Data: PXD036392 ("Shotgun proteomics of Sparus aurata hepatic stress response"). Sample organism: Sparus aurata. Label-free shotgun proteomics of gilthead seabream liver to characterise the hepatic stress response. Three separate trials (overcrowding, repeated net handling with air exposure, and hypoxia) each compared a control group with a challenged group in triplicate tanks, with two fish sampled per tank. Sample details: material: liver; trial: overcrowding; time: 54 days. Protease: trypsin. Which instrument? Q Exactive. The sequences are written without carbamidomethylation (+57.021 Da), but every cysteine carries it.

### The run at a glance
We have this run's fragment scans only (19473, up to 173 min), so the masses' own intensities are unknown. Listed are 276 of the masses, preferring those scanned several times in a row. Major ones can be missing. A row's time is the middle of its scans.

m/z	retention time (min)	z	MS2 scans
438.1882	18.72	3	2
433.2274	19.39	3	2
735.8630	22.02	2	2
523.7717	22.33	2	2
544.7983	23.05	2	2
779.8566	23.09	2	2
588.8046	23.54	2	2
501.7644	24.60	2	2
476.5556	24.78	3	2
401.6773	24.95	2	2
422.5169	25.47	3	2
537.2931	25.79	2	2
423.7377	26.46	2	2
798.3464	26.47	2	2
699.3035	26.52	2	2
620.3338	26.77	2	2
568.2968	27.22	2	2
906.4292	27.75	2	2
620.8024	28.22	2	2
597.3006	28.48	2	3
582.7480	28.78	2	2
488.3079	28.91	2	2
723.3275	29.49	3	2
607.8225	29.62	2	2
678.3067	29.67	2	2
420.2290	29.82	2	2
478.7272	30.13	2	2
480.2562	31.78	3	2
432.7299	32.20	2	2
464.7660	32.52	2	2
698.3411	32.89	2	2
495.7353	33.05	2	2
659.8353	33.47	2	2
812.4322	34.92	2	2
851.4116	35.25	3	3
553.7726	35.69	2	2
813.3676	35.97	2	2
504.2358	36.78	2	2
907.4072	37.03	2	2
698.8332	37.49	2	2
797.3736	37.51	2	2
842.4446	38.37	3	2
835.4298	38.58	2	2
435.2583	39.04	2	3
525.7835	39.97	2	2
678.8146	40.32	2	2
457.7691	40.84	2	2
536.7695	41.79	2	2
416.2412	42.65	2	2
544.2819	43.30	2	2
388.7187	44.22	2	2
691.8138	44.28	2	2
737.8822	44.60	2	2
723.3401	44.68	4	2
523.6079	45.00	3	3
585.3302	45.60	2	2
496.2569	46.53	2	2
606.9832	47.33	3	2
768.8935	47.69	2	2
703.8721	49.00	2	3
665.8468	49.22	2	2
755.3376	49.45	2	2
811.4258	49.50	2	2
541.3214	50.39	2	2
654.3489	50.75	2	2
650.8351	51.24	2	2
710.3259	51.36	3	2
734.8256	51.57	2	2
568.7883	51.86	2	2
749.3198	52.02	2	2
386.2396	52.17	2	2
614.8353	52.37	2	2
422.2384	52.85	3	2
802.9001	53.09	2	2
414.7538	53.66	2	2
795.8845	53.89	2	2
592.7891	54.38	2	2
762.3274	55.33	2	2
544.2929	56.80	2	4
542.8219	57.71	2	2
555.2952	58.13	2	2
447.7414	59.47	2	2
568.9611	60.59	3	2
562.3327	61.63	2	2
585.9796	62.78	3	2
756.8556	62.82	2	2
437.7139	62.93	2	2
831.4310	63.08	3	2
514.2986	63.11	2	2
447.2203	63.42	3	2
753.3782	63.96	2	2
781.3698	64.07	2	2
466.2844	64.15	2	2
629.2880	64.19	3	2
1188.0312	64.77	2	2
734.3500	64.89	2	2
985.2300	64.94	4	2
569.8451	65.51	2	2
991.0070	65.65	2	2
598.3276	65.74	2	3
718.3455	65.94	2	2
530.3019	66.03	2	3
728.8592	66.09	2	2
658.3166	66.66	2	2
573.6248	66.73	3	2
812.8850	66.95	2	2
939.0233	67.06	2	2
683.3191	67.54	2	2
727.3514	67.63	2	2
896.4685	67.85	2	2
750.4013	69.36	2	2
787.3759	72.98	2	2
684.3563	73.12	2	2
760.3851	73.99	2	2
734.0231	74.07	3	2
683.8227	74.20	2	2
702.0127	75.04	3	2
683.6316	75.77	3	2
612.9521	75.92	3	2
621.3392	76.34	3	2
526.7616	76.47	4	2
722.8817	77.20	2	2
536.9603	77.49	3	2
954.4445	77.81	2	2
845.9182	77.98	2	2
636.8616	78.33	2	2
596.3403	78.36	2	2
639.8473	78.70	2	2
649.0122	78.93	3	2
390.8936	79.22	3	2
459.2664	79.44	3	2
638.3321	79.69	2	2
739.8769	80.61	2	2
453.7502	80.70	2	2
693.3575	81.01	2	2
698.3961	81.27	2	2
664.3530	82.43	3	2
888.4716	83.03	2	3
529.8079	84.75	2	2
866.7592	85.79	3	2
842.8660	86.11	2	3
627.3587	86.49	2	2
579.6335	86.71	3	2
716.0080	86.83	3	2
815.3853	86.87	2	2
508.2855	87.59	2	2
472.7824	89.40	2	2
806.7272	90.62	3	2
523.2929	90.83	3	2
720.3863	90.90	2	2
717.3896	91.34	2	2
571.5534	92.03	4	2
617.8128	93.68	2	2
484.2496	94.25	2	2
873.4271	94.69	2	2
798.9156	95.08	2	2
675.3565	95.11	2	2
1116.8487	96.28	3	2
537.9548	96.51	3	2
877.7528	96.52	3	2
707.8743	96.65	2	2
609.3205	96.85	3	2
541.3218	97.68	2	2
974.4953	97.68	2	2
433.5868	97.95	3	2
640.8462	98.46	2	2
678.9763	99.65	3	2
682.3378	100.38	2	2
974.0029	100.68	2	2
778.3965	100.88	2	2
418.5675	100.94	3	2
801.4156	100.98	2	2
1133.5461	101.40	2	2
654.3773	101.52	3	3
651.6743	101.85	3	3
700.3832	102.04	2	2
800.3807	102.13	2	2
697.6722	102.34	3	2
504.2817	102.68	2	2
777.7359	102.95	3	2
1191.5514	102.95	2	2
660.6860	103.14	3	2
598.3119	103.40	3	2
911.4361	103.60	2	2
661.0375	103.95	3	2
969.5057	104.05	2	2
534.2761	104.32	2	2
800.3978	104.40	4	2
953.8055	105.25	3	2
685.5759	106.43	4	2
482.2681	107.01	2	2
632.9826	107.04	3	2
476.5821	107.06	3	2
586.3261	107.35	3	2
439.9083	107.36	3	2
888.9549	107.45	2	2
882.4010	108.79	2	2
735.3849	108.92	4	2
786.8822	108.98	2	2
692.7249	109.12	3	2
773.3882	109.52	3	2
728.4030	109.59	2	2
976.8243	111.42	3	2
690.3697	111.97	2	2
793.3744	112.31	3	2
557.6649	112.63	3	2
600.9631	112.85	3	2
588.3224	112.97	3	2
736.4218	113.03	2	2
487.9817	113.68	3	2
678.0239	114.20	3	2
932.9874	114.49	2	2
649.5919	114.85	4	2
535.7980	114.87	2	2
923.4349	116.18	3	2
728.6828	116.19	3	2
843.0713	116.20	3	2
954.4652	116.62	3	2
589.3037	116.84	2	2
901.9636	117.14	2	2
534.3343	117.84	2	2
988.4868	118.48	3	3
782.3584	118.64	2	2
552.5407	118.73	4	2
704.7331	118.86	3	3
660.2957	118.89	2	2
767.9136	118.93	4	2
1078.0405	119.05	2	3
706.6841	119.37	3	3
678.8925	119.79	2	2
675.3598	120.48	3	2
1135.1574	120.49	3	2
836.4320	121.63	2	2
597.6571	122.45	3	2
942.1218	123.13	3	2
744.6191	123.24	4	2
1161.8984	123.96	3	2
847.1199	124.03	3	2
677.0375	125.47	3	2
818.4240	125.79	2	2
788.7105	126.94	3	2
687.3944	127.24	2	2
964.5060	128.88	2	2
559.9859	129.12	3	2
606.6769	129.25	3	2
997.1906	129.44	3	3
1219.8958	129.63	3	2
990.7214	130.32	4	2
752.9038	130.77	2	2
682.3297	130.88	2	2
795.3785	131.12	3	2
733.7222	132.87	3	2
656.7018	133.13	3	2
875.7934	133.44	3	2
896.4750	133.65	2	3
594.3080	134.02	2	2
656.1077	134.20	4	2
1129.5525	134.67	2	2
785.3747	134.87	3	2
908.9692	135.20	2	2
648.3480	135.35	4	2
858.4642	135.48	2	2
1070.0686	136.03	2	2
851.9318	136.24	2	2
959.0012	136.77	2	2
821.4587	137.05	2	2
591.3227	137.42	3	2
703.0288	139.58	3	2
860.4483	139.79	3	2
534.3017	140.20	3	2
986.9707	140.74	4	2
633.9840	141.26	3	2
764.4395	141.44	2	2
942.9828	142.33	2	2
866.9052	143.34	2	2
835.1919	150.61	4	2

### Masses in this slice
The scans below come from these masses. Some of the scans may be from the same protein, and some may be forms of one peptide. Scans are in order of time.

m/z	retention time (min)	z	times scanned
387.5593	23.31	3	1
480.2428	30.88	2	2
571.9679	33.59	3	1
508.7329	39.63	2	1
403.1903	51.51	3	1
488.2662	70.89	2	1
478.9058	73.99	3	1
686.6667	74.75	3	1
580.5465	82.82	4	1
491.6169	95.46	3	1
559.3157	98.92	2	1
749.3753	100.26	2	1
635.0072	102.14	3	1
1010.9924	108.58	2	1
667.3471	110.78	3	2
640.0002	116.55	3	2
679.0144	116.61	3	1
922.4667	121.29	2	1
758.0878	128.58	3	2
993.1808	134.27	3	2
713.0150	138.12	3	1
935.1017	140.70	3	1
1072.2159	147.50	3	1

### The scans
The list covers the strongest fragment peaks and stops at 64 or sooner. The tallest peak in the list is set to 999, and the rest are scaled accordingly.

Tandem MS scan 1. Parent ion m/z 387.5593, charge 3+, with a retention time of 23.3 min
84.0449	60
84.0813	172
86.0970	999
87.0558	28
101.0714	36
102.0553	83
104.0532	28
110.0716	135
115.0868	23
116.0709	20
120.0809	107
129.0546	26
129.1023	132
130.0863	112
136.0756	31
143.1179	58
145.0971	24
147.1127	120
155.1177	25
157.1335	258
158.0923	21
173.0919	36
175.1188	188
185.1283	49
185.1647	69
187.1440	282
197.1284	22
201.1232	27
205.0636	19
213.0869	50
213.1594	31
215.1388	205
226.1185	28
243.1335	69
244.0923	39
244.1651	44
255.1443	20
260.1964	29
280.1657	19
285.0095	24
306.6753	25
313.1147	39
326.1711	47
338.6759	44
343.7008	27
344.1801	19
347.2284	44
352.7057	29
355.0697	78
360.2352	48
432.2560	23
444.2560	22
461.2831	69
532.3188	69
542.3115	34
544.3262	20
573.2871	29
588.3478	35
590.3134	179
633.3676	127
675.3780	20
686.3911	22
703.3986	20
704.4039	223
Possible identities:
1) LETIATATGKR [0.99]
From: Delta(14)-sterol reductase TM7SF2 (TM7SF2, A0A671TLM8)
Annotated peaks: 175.1188 (y1 +R), 360.2352 (y3 +GK), 461.2831 (y4 +T), 532.3188 (y5 +A), 633.3676 (y6 +T), 704.4039 (y7 +A), 352.7057 (y7^2), 243.1335 (b2 +LE), 344.1801 (b3 +T), 158.0923 (y1-17), 444.2560 (y4-17), 686.3911 (y7-18), 343.7008 (y7-18^2), 326.1711 (b3-18), 215.1388 (a2), 145.0971 (int. AT-28), 157.1335 (int. IA-28), 173.0919 (int. AT), 185.1283 (int. IA), 84.0449 (imm(E-18)), 84.0813 (imm(K-17)), 86.0970 (imm(L/I)), 102.0553 (imm(E))

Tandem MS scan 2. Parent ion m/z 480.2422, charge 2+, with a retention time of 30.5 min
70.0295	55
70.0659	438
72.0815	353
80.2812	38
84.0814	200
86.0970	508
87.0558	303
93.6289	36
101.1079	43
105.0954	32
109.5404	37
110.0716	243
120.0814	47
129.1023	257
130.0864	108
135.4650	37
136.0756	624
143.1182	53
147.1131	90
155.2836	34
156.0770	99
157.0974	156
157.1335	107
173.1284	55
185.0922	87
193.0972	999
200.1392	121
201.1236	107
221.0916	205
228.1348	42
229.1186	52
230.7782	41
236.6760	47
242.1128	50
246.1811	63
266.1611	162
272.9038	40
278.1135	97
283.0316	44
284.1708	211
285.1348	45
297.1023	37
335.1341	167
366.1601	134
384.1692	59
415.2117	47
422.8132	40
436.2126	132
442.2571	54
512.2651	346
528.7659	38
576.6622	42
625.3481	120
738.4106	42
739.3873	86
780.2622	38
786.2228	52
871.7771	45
Possible identities:
1) GYNLPMHK [0.99]
From: Ribosomal protein L4 (RPL4, A0A671VF19)
Annotated peaks: 147.1131 (y1 +K), 284.1708 (y2 +H), 415.2117 (y3 +M), 512.2651 (y4 +P), 625.3481 (y5 +L), 739.3873 (y6 +N), 221.0916 (b2 +GY), 335.1341 (b3 +N), 129.1023 (y1-18), 130.0864 (y1-17), 266.1611 (y2-18), 193.0972 (a2), 200.1392 (int. NL-28), 228.1348 (int. NL), 278.1135 (int. YN), 366.1601 (int. PMH), 70.0659 (imm(P)), 84.0814 (imm(K-17)), 86.0970 (imm(L/I)), 87.0558 (imm(N)), 101.1079 (imm(K)), 110.0716 (imm(H)), 136.0756 (imm(Y))

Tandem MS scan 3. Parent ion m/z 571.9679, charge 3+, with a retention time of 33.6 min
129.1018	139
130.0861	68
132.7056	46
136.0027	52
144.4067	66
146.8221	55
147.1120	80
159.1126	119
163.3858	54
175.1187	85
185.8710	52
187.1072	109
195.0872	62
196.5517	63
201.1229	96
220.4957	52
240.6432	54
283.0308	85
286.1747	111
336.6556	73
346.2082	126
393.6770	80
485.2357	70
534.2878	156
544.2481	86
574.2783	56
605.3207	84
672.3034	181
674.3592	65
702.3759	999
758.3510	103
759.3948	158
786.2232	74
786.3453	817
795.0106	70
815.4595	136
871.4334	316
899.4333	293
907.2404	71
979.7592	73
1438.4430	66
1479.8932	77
Possible identities:
1) DGRGASQNIIPASTGAAK [0.99]
From: Glyceraldehyde-3-phosphate dehydrogenase (GAPDH, A0A671WIK2)
Annotated peaks: 147.1120 (y1 +K), 346.2082 (y4 +GAA), 534.2878 (y6 +ST), 605.3207 (y7 +A), 702.3759 (y8 +P), 815.4595 (y9 +I), 544.2481 (b6), 672.3034 (b7 +Q), 336.6556 (b7^2), 786.3453 (b8 +N), 393.6770 (b8^2), 899.4333 (b9 +I), 129.1018 (y1-18), 130.0861 (y1-17), 201.1229 (y2-17), 758.3510 (a8), 871.4334 (a9), 485.2357 (int. PASTGA)

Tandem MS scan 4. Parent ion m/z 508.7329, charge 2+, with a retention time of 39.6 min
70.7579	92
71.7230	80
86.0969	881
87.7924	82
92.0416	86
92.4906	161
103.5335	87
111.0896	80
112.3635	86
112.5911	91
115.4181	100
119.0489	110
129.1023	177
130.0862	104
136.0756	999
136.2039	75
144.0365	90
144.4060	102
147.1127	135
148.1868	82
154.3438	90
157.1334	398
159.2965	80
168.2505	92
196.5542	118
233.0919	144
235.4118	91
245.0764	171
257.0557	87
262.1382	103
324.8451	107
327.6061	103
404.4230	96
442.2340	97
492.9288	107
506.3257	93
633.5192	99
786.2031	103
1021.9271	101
Possible identities: no peptide assigned

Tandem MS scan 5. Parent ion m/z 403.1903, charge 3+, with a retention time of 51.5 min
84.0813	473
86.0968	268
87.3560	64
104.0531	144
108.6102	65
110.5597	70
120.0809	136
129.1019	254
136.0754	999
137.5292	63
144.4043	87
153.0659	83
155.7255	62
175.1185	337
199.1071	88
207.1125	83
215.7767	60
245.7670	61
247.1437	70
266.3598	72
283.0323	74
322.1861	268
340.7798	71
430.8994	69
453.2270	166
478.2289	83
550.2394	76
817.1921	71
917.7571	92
Possible identities:
1) KYADYNMFR [0.99]
From: Fibrinogen gamma chain (FGG, A0A671YIN0)
Annotated peaks: 175.1185 (y1 +R), 322.1861 (y2 +F), 453.2270 (y3 +M), 478.2289 (b4), 550.2394 (y4-17), 84.0813 (imm(K-17)), 104.0531 (imm(M)), 120.0809 (imm(F)), 136.0754 (imm(Y))

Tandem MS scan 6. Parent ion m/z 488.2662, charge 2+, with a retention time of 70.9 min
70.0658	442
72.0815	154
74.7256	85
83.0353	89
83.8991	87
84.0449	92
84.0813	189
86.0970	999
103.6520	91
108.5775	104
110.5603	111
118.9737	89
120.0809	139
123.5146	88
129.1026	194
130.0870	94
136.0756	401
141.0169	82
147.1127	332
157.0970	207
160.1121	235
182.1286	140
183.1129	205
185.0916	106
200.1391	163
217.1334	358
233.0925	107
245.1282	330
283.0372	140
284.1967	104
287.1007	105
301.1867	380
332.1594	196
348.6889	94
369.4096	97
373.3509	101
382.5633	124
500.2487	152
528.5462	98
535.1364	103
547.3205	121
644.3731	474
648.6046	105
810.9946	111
Possible identities: unidentified

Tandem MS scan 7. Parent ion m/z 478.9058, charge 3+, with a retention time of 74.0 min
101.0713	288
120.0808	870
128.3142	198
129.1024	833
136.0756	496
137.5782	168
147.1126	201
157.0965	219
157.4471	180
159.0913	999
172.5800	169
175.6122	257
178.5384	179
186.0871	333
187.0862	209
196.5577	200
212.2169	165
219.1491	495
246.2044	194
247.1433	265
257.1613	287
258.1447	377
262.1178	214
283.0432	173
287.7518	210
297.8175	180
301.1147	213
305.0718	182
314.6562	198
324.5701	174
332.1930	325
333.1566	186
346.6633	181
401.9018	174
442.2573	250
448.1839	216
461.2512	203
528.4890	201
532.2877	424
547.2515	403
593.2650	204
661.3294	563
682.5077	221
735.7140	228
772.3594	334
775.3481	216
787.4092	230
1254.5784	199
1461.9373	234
Possible identities:
1) VFNADVQEAWQK [0.99]
From: a variant or close relative of Ba1 globin, like (HBE1, A0A671UR14)
Annotated peaks: 147.1126 (y1 +K), 461.2512 (y3 +WQ), 532.2877 (y4 +A), 661.3294 (y5 +E), 247.1433 (b2 +VF), 547.2515 (b5 +NAD), 129.1024 (y1-18), 257.1613 (y2-18), 258.1447 (y2-17), 772.3594 (y6-17), 219.1491 (a2), 301.1147 (int. NAD), 333.1566 (int. FNA), 448.1839 (int. FNAD), 101.0713 (imm(Q)), 120.0808 (imm(F)), 159.0913 (imm(W))

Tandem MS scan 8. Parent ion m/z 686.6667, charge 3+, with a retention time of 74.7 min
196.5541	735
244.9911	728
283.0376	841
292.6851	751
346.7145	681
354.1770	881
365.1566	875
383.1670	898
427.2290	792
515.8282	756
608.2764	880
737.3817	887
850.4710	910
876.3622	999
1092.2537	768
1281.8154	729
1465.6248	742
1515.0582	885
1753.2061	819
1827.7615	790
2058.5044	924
Possible identities:
1) SHSAPQVQEDEIDQYLAK [0.90]
From: Nuclear protein localization protein 4 homolog (NPLOC4, A0A671XHQ0)
Annotated peaks: 737.3817 (y6), 850.4710 (y7 +I), 383.1670 (b4), 608.2764 (b6 +PQ), 354.1770 (b7^2 +V), 365.1566 (b4-18)

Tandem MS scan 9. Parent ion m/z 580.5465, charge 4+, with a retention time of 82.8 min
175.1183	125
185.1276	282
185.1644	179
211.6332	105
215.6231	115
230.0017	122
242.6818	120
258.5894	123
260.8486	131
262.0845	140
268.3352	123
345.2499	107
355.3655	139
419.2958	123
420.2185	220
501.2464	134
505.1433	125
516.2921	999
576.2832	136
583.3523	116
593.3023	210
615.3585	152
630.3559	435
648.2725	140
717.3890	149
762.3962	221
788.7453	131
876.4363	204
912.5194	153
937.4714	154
Possible identities: no peptide assigned
Several fragments fit a peptide of similar m/z: QHDIVIVGYSPLGTSR (3+), giving 175.1183 (y1), 420.2185 (y4), 593.3023 (b5), 630.3559 (y6), 717.3890 (y7), 937.4714 (y9)

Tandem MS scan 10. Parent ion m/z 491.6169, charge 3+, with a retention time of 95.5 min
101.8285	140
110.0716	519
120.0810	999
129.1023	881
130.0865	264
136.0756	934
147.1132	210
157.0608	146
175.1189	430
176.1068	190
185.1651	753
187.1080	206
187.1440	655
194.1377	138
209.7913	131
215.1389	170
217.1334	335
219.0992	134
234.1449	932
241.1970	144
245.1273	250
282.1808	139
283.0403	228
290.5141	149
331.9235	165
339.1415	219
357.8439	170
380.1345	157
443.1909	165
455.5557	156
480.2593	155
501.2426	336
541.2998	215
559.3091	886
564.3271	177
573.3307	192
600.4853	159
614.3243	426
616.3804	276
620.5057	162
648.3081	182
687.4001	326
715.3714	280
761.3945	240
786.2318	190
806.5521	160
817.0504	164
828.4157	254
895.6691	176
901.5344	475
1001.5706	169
Possible identities:
1) VIDPFTIKPLDSK [0.99]
From: Transketolase (TKT, A0A671VZ43)
Annotated peaks: 147.1132 (y1 +K), 234.1449 (y2 +S), 559.3091 (y5 +PLD), 687.4001 (y6 +K), 901.5344 (y8 +TI), 573.3307 (y10^2 +PF), 129.1023 (y1-18), 130.0865 (y1-17), 541.2998 (y5-18), 564.3271 (y10-18^2), 185.1651 (a2), 120.0810 (imm(F))

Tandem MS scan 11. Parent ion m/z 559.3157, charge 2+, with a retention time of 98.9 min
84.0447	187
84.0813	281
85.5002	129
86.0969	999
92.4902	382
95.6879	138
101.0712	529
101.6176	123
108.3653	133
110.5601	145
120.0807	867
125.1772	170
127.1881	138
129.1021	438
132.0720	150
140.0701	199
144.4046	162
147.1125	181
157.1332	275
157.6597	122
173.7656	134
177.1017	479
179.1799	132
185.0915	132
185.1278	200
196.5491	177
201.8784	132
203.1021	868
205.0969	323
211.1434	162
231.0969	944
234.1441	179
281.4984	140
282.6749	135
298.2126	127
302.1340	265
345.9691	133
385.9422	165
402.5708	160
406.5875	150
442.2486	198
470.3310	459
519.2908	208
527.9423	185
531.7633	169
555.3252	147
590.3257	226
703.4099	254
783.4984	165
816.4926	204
Possible identities:
1) TEALIAWVSK [0.99]
From: Fumarylacetoacetate hydrolase domain containing 2A (FAHD2A, A0A671U587)
Annotated peaks: 147.1125 (y1 +K), 234.1441 (y2 +S), 519.2908 (y4 +WV), 590.3257 (y5 +A), 703.4099 (y6 +I), 816.4926 (y7 +L), 231.0969 (b2 +TE), 302.1340 (b3 +A), 129.1021 (y1-18), 203.1021 (a2), 298.2126 (int. ALI), 84.0447 (imm(E-18)), 84.0813 (imm(K-17)), 86.0969 (imm(L/I))

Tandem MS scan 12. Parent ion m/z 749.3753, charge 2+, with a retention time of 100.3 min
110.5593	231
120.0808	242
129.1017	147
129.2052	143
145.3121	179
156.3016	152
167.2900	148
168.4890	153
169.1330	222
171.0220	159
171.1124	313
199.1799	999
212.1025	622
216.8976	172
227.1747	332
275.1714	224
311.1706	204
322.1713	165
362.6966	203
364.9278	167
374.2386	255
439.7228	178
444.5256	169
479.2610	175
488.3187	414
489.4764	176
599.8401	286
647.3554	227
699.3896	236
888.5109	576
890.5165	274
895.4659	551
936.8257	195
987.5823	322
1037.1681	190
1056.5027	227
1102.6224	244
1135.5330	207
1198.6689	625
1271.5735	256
Possible identities:
1) LLSECFTLCVGAK [0.90]
From: a variant or close relative of Ba1 globin, like (HBE1, A0A671UR14)
Annotated peaks: 275.1714 (y3 +GAK), 374.2386 (y4 +V), 647.3554 (y6 +LC), 895.4659 (y8 +FT), 1271.5735 (y11 +SEC), 227.1747 (b2 +LL), 129.1017 (y1-18), 439.7228 (y8-17^2), 199.1799 (a2), 120.0808 (imm(F))
Probable second peptide in the scan: VPTPNVSVVDLTVR (2+), giving 488.3187 (y4), 888.5109 (y8), 987.5823 (y9), 1198.6689 (y11)

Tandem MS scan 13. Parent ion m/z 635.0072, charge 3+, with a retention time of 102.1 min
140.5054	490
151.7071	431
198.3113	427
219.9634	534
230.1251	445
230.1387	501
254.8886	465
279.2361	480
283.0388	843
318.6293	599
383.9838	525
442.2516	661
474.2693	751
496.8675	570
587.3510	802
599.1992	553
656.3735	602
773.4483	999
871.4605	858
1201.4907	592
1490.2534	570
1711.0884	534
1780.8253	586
Possible identities:
1) RIESAVSQMQSVIELGR [0.90]
From: Isoleucine--tRNA ligase, cytoplasmic (IARS1, A0A671U5C9)
Annotated peaks: 474.2693 (y4), 587.3510 (y5 +I), 773.4483 (y7 +SV), 656.3735 (b6), 871.4605 (b8 +SQ), 442.2516 (y8-18^2)

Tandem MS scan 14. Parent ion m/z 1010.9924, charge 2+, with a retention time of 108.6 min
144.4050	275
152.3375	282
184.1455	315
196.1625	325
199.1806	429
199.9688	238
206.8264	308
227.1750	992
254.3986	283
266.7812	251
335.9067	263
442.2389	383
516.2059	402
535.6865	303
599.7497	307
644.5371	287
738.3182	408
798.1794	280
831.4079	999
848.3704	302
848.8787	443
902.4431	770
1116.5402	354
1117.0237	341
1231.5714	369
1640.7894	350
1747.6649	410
Possible identities:
1) ILVPGM(ox)YDDVAPLTDEEK [0.90]
From: Cytosolic non-specific dipeptidase (CNDP2, A0A671W6L7)
Annotated peaks: 831.4079 (y7), 902.4431 (y8 +A), 1116.5402 (y10 +DV), 1231.5714 (y11 +D), 848.3704 (y15^2), 227.1750 (b2 +IL), 199.1806 (a2), 848.8787 (y15^2 13C)

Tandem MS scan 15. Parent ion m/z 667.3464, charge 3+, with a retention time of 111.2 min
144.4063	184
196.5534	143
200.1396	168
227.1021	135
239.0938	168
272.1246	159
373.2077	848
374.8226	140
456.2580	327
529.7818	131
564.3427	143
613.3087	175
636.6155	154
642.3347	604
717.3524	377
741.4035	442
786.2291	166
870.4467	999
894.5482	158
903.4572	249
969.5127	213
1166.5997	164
Possible identities:
1) RLADWVEVQSVSAWPEK [0.99]
From: Cytosolic non-specific dipeptidase (CNDP2, A0A671W6L7)
Annotated peaks: 373.2077 (y3 +PEK), 717.3524 (y6 +SAW), 903.4572 (y8 +SV), 456.2580 (b4), 642.3347 (b5 +W), 741.4035 (b6 +V), 870.4467 (b7 +E), 969.5127 (b8 +V), 1166.5997 (b10-18), 227.1021 (int. PE)

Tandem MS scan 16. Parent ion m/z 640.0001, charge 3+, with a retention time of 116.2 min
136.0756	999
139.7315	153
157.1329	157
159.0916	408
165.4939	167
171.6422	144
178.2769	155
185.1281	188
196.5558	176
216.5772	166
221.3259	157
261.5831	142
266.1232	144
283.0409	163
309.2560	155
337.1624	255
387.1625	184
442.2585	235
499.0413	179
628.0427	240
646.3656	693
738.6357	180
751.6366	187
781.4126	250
Possible identities:
1) GHAAPVLYAAWAETGYLK [0.60]
From: Transketolase (TKT, A0A671VZ43), if the peptide is right
Annotated peaks: 781.4126 (y7), 266.1232 (b3 +GHA), 337.1624 (b4 +A), 646.3656 (b7 +PVL), 136.0756 (imm(Y)), 159.0916 (imm(W))

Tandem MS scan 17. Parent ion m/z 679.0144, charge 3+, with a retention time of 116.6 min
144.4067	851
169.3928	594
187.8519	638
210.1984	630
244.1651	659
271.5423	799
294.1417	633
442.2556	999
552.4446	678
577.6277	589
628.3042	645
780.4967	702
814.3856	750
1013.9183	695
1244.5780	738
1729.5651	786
Possible identities:
1) RVAGDEWLFEGPGTYIPK [0.60]
From: Major vault protein (MVP, A0A671WGR6), if the peptide is right
Annotated peaks: 244.1651 (y2 +PK), 628.3042 (b6), 814.3856 (b7 +W)

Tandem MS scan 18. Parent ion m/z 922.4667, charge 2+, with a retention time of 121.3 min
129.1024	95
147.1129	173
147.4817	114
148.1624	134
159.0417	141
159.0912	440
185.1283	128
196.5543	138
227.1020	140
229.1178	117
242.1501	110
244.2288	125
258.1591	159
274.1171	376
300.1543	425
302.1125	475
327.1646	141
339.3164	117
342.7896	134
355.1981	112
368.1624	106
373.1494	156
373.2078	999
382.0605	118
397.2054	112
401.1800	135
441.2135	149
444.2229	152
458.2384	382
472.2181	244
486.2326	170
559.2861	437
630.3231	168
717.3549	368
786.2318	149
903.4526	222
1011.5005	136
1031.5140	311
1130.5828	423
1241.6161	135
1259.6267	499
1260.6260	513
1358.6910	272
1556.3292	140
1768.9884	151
Relative to scan 15, the neutral mass is about 156.10 Da lighter. Recurring here: scan 15's y3, y6 and y8. Shifted by that mass: that scan's b4 to 300.1543 (b3 here), b5 to 486.2326 (b4 here).
Possible identities:
1) LADWVEVQSVSAWPEK [0.99]
From: Cytosolic non-specific dipeptidase (CNDP2, A0A671W6L7)
Annotated peaks: 147.1129 (y1 +K), 373.2078 (y3 +PE), 559.2861 (y4 +W), 630.3231 (y5 +A), 717.3549 (y6 +S), 903.4526 (y8 +SV), 1031.5140 (y9 +Q), 1130.5828 (y10 +V), 1259.6267 (y11 +E), 1358.6910 (y12 +V), 185.1283 (b2 +LA), 300.1543 (b3 +D), 486.2326 (b4 +W), 129.1024 (y1-18), 355.1981 (y3-18), 1241.6161 (y11-18), 458.2384 (a4), 227.1020 (int. PE), 229.1178 (int. VE), 274.1171 (int. DW-28), 302.1125 (int. DW), 373.1494 (int. ADW), 401.1800 (int. DWV), 444.2229 (int. VSAW), 472.2181 (int. ADWV), 159.0912 (imm(W)), 1260.6260 (y11 13C)

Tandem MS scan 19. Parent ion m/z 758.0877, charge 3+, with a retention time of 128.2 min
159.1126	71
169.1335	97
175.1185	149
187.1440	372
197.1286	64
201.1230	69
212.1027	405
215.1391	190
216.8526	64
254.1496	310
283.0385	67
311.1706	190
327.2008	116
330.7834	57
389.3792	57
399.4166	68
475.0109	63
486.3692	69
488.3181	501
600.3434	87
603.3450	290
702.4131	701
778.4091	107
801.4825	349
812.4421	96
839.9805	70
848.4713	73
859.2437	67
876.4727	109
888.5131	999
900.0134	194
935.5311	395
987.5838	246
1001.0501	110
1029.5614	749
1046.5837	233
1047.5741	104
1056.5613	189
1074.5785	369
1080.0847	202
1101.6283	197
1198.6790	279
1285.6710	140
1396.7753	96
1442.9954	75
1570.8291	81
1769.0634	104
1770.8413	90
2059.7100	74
Possible identities:
1) LTGMAFRVPTPNVSVVDLTVR [0.99]
From: Glyceraldehyde-3-phosphate dehydrogenase (GAPDH, A0A671WIK2)
Annotated peaks: 175.1185 (y1 +R), 488.3181 (y4 +LTV), 603.3450 (y5 +D), 702.4131 (y6 +V), 801.4825 (y7 +V), 888.5131 (y8 +S), 987.5838 (y9 +V), 1101.6283 (y10 +N), 1198.6790 (y11 +P), 1396.7753 (y13 +PT), 900.0134 (y16^2 +FRV), 935.5311 (y17^2 +A), 1001.0501 (y18^2 +M), 1029.5614 (y19^2 +G), 1080.0847 (y20^2 +T), 215.1391 (b2 +LT), 876.4727 (b8), 1074.5785 (b10 +PT), 1285.6710 (b12 +PN), 1570.8291 (b15 +VSV), 197.1286 (b2-18), 254.1496 (b3-18), 1056.5613 (b10-18), 187.1440 (a2), 1046.5837 (a10), 201.1230 (int. TV), 212.1027 (int. PN), 311.1706 (int. PNV)

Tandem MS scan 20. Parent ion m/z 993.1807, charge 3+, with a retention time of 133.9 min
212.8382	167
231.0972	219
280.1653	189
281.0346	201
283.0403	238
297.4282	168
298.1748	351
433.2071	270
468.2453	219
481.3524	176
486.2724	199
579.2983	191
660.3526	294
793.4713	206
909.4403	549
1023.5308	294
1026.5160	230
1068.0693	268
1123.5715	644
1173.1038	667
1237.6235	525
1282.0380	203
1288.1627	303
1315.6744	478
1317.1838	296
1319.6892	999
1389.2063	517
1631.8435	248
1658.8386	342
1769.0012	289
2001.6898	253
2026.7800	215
Possible identities:
1) TVFGVEPDLTREGGSIPVTLTFQEATGR [0.90]
From: Cytosolic non-specific dipeptidase (CNDP2, A0A671W6L7)
Annotated peaks: 909.4403 (y8), 1123.5715 (y10 +TL), 1319.6892 (y12 +PV), 660.3526 (y12^2), 1173.1038 (y22^2), 1237.6235 (y23^2 +E), 1315.6744 (y25^2 +GV), 1389.2063 (y26^2 +F), 1658.8386 (b16), 486.2724 (b5-18), 280.1653 (int. SIP-18), 298.1748 (int. SIP), 433.2071 (int. FGVE)

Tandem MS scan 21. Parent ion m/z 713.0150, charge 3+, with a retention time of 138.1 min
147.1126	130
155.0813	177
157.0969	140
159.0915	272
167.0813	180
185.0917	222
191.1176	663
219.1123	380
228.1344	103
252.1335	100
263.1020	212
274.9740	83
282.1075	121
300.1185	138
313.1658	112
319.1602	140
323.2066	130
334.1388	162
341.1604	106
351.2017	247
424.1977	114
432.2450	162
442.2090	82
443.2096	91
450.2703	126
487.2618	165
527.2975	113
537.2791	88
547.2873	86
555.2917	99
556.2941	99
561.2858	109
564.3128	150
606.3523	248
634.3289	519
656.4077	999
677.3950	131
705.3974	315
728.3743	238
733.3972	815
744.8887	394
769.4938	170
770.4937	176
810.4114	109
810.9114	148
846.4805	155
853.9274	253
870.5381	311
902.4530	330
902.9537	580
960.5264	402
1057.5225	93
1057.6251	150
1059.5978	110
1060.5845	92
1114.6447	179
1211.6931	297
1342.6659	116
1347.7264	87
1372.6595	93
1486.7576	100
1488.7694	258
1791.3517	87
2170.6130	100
Possible identities:
1) AFDPSMPSTMRELLELGDK [0.99]
From: Fumarylacetoacetate hydrolase domain containing 2A (FAHD2A, A0A671U587)
Annotated peaks: 147.1126 (y1 +K), 319.1602 (y3 +GD), 432.2450 (y4 +L), 561.2858 (y5 +E), 1488.7694 (y13), 744.8887 (y13^2), 810.4114 (y14^2 +M), 853.9274 (y15^2 +S), 902.4530 (y16^2 +P), 219.1123 (b2 +AF), 334.1388 (b3 +D), 191.1176 (a2), 282.1075 (int. DPS-18), 300.1185 (int. DPS), 810.9114 (y14^2 13C), 902.9537 (y16^2 13C)

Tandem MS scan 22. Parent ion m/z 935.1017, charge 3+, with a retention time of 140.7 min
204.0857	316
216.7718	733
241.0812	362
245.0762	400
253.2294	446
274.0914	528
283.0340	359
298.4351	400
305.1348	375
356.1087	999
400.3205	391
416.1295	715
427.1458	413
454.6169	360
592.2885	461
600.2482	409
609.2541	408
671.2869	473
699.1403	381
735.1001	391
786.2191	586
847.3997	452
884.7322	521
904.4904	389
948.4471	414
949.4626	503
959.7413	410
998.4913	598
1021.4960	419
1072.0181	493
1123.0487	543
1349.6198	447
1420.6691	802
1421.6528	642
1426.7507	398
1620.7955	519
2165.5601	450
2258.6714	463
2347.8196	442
Possible identities:
1) EEDALSYVAGFTVANDVSARDWQMK as its M+1 isotope [0.75]
2) EEDALSYVAGFTVAN(deam)DVSARDWQMK [0.10]
Deamidation and a 13C precursor both add about 1 Da.
From: Fumarylacetoacetate hydrolase domain containing 2A (FAHD2A, A0A671U587)
Annotated peaks (first sequence): 592.2885 (y4), 1021.4960 (y8), 1349.6198 (y11 +NDV), 1420.6691 (y12 +A), 1620.7955 (y14 +TV), 948.4471 (y17^2 +AGF), 1123.0487 (y20^2 +SYV), 241.0812 (b2-18), 356.1087 (b3-18), 427.1458 (b4-18)

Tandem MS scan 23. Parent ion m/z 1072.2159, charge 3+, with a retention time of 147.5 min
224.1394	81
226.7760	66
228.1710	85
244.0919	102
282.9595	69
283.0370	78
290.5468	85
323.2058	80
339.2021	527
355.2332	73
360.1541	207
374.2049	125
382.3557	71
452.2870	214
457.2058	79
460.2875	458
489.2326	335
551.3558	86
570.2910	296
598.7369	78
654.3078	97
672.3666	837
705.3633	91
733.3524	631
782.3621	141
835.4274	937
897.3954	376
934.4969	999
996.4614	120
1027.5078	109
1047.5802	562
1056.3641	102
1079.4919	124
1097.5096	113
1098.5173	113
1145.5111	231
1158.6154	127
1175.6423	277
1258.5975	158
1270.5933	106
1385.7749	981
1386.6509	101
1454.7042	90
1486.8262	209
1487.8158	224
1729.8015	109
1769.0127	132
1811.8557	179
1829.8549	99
Possible identities:
1) DPFPLYPGEEIQQDVTPLQIVYPDTALR [0.99]
From: Major vault protein (MVP, A0A671WGR6)
Annotated peaks: 460.2875 (y4), 672.3666 (y6 +PD), 835.4274 (y7 +Y), 934.4969 (y8 +V), 1047.5802 (y9 +I), 1175.6423 (y10 +Q), 1385.7749 (y12 +PL), 1486.8262 (y13 +T), 360.1541 (b3 +DPF), 457.2058 (b4 +P), 570.2910 (b5 +L), 733.3524 (b6 +Y), 1145.5111 (b10), 1258.5975 (b11 +I), 1386.6509 (b12 +Q), 1829.8549 (b16), 1158.6154 (y10-17), 1811.8557 (b16-18), 705.3633 (a6), 244.0919 (int. QD), 339.2021 (int. PLQ), 355.2332 (int. LQI), 374.2049 (int. PLY), 452.2870 (int. PLQI), 551.3558 (int. PLQIV), 654.3078 (int. PGEEIQ)

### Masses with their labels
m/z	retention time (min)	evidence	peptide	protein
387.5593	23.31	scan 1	LETIATATGKR	TM7SF2
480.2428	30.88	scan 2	GYNLPMHK	RPL4
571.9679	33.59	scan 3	DGRGASQNIIPASTGAAK	GAPDH
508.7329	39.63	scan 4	unknown	-
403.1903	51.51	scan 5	KYADYNMFR	FGG
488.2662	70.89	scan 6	unknown	-
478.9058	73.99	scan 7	VFNADVQEAWQK	a variant or close relative of HBE1
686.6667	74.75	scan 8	SHSAPQVQEDEIDQYLAK	NPLOC4
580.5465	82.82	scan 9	unknown	-
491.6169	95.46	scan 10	VIDPFTIKPLDSK	TKT
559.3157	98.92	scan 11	TEALIAWVSK	FAHD2A
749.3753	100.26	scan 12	LLSECFTLCVGAK	a variant or close relative of HBE1
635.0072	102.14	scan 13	RIESAVSQMQSVIELGR	IARS1
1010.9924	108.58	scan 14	ILVPGM(ox)YDDVAPLTDEEK	CNDP2
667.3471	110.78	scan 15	RLADWVEVQSVSAWPEK	CNDP2
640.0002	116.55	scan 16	GHAAPVLYAAWAETGYLK (uncertain)	TKT, if the peptide is right
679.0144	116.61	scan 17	RVAGDEWLFEGPGTYIPK (uncertain)	MVP, if the peptide is right
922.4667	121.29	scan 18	LADWVEVQSVSAWPEK	CNDP2
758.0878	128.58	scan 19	LTGMAFRVPTPNVSVVDLTVR	GAPDH
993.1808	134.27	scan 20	TVFGVEPDLTREGGSIPVTLTFQEATGR	CNDP2
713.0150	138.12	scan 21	AFDPSMPSTMRELLELGDK	FAHD2A
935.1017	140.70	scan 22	EEDALSYVAGFTVANDVSARDWQMK as its M+1 isotope (uncertain)	FAHD2A
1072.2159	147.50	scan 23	DPFPLYPGEEIQQDVTPLQIVYPDTALR	MVP

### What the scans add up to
- Scans 3 and 19: 2 peptides of Glyceraldehyde-3-phosphate dehydrogenase (GAPDH, A0A671WIK2). These scans cover residues 196-213 and 226-246 of its 333 residues.
- Scans 7 and 12: 2 peptides of Ba1 globin, like (HBE1, A0A671UR14) or of its close relatives.
- Scans 11, 21 and 22: 3 peptides of Fumarylacetoacetate hydrolase domain containing 2A (FAHD2A, A0A671U587). These scans cover residues 83-101, 201-225 and 282-291 of its 340 residues.
- Scans 14, 15, 18 and 20: 4 peptides of Cytosolic non-specific dipeptidase (CNDP2, A0A671W6L7). These scans cover residues 21-37, 257-274 and 403-430 of its 474 residues.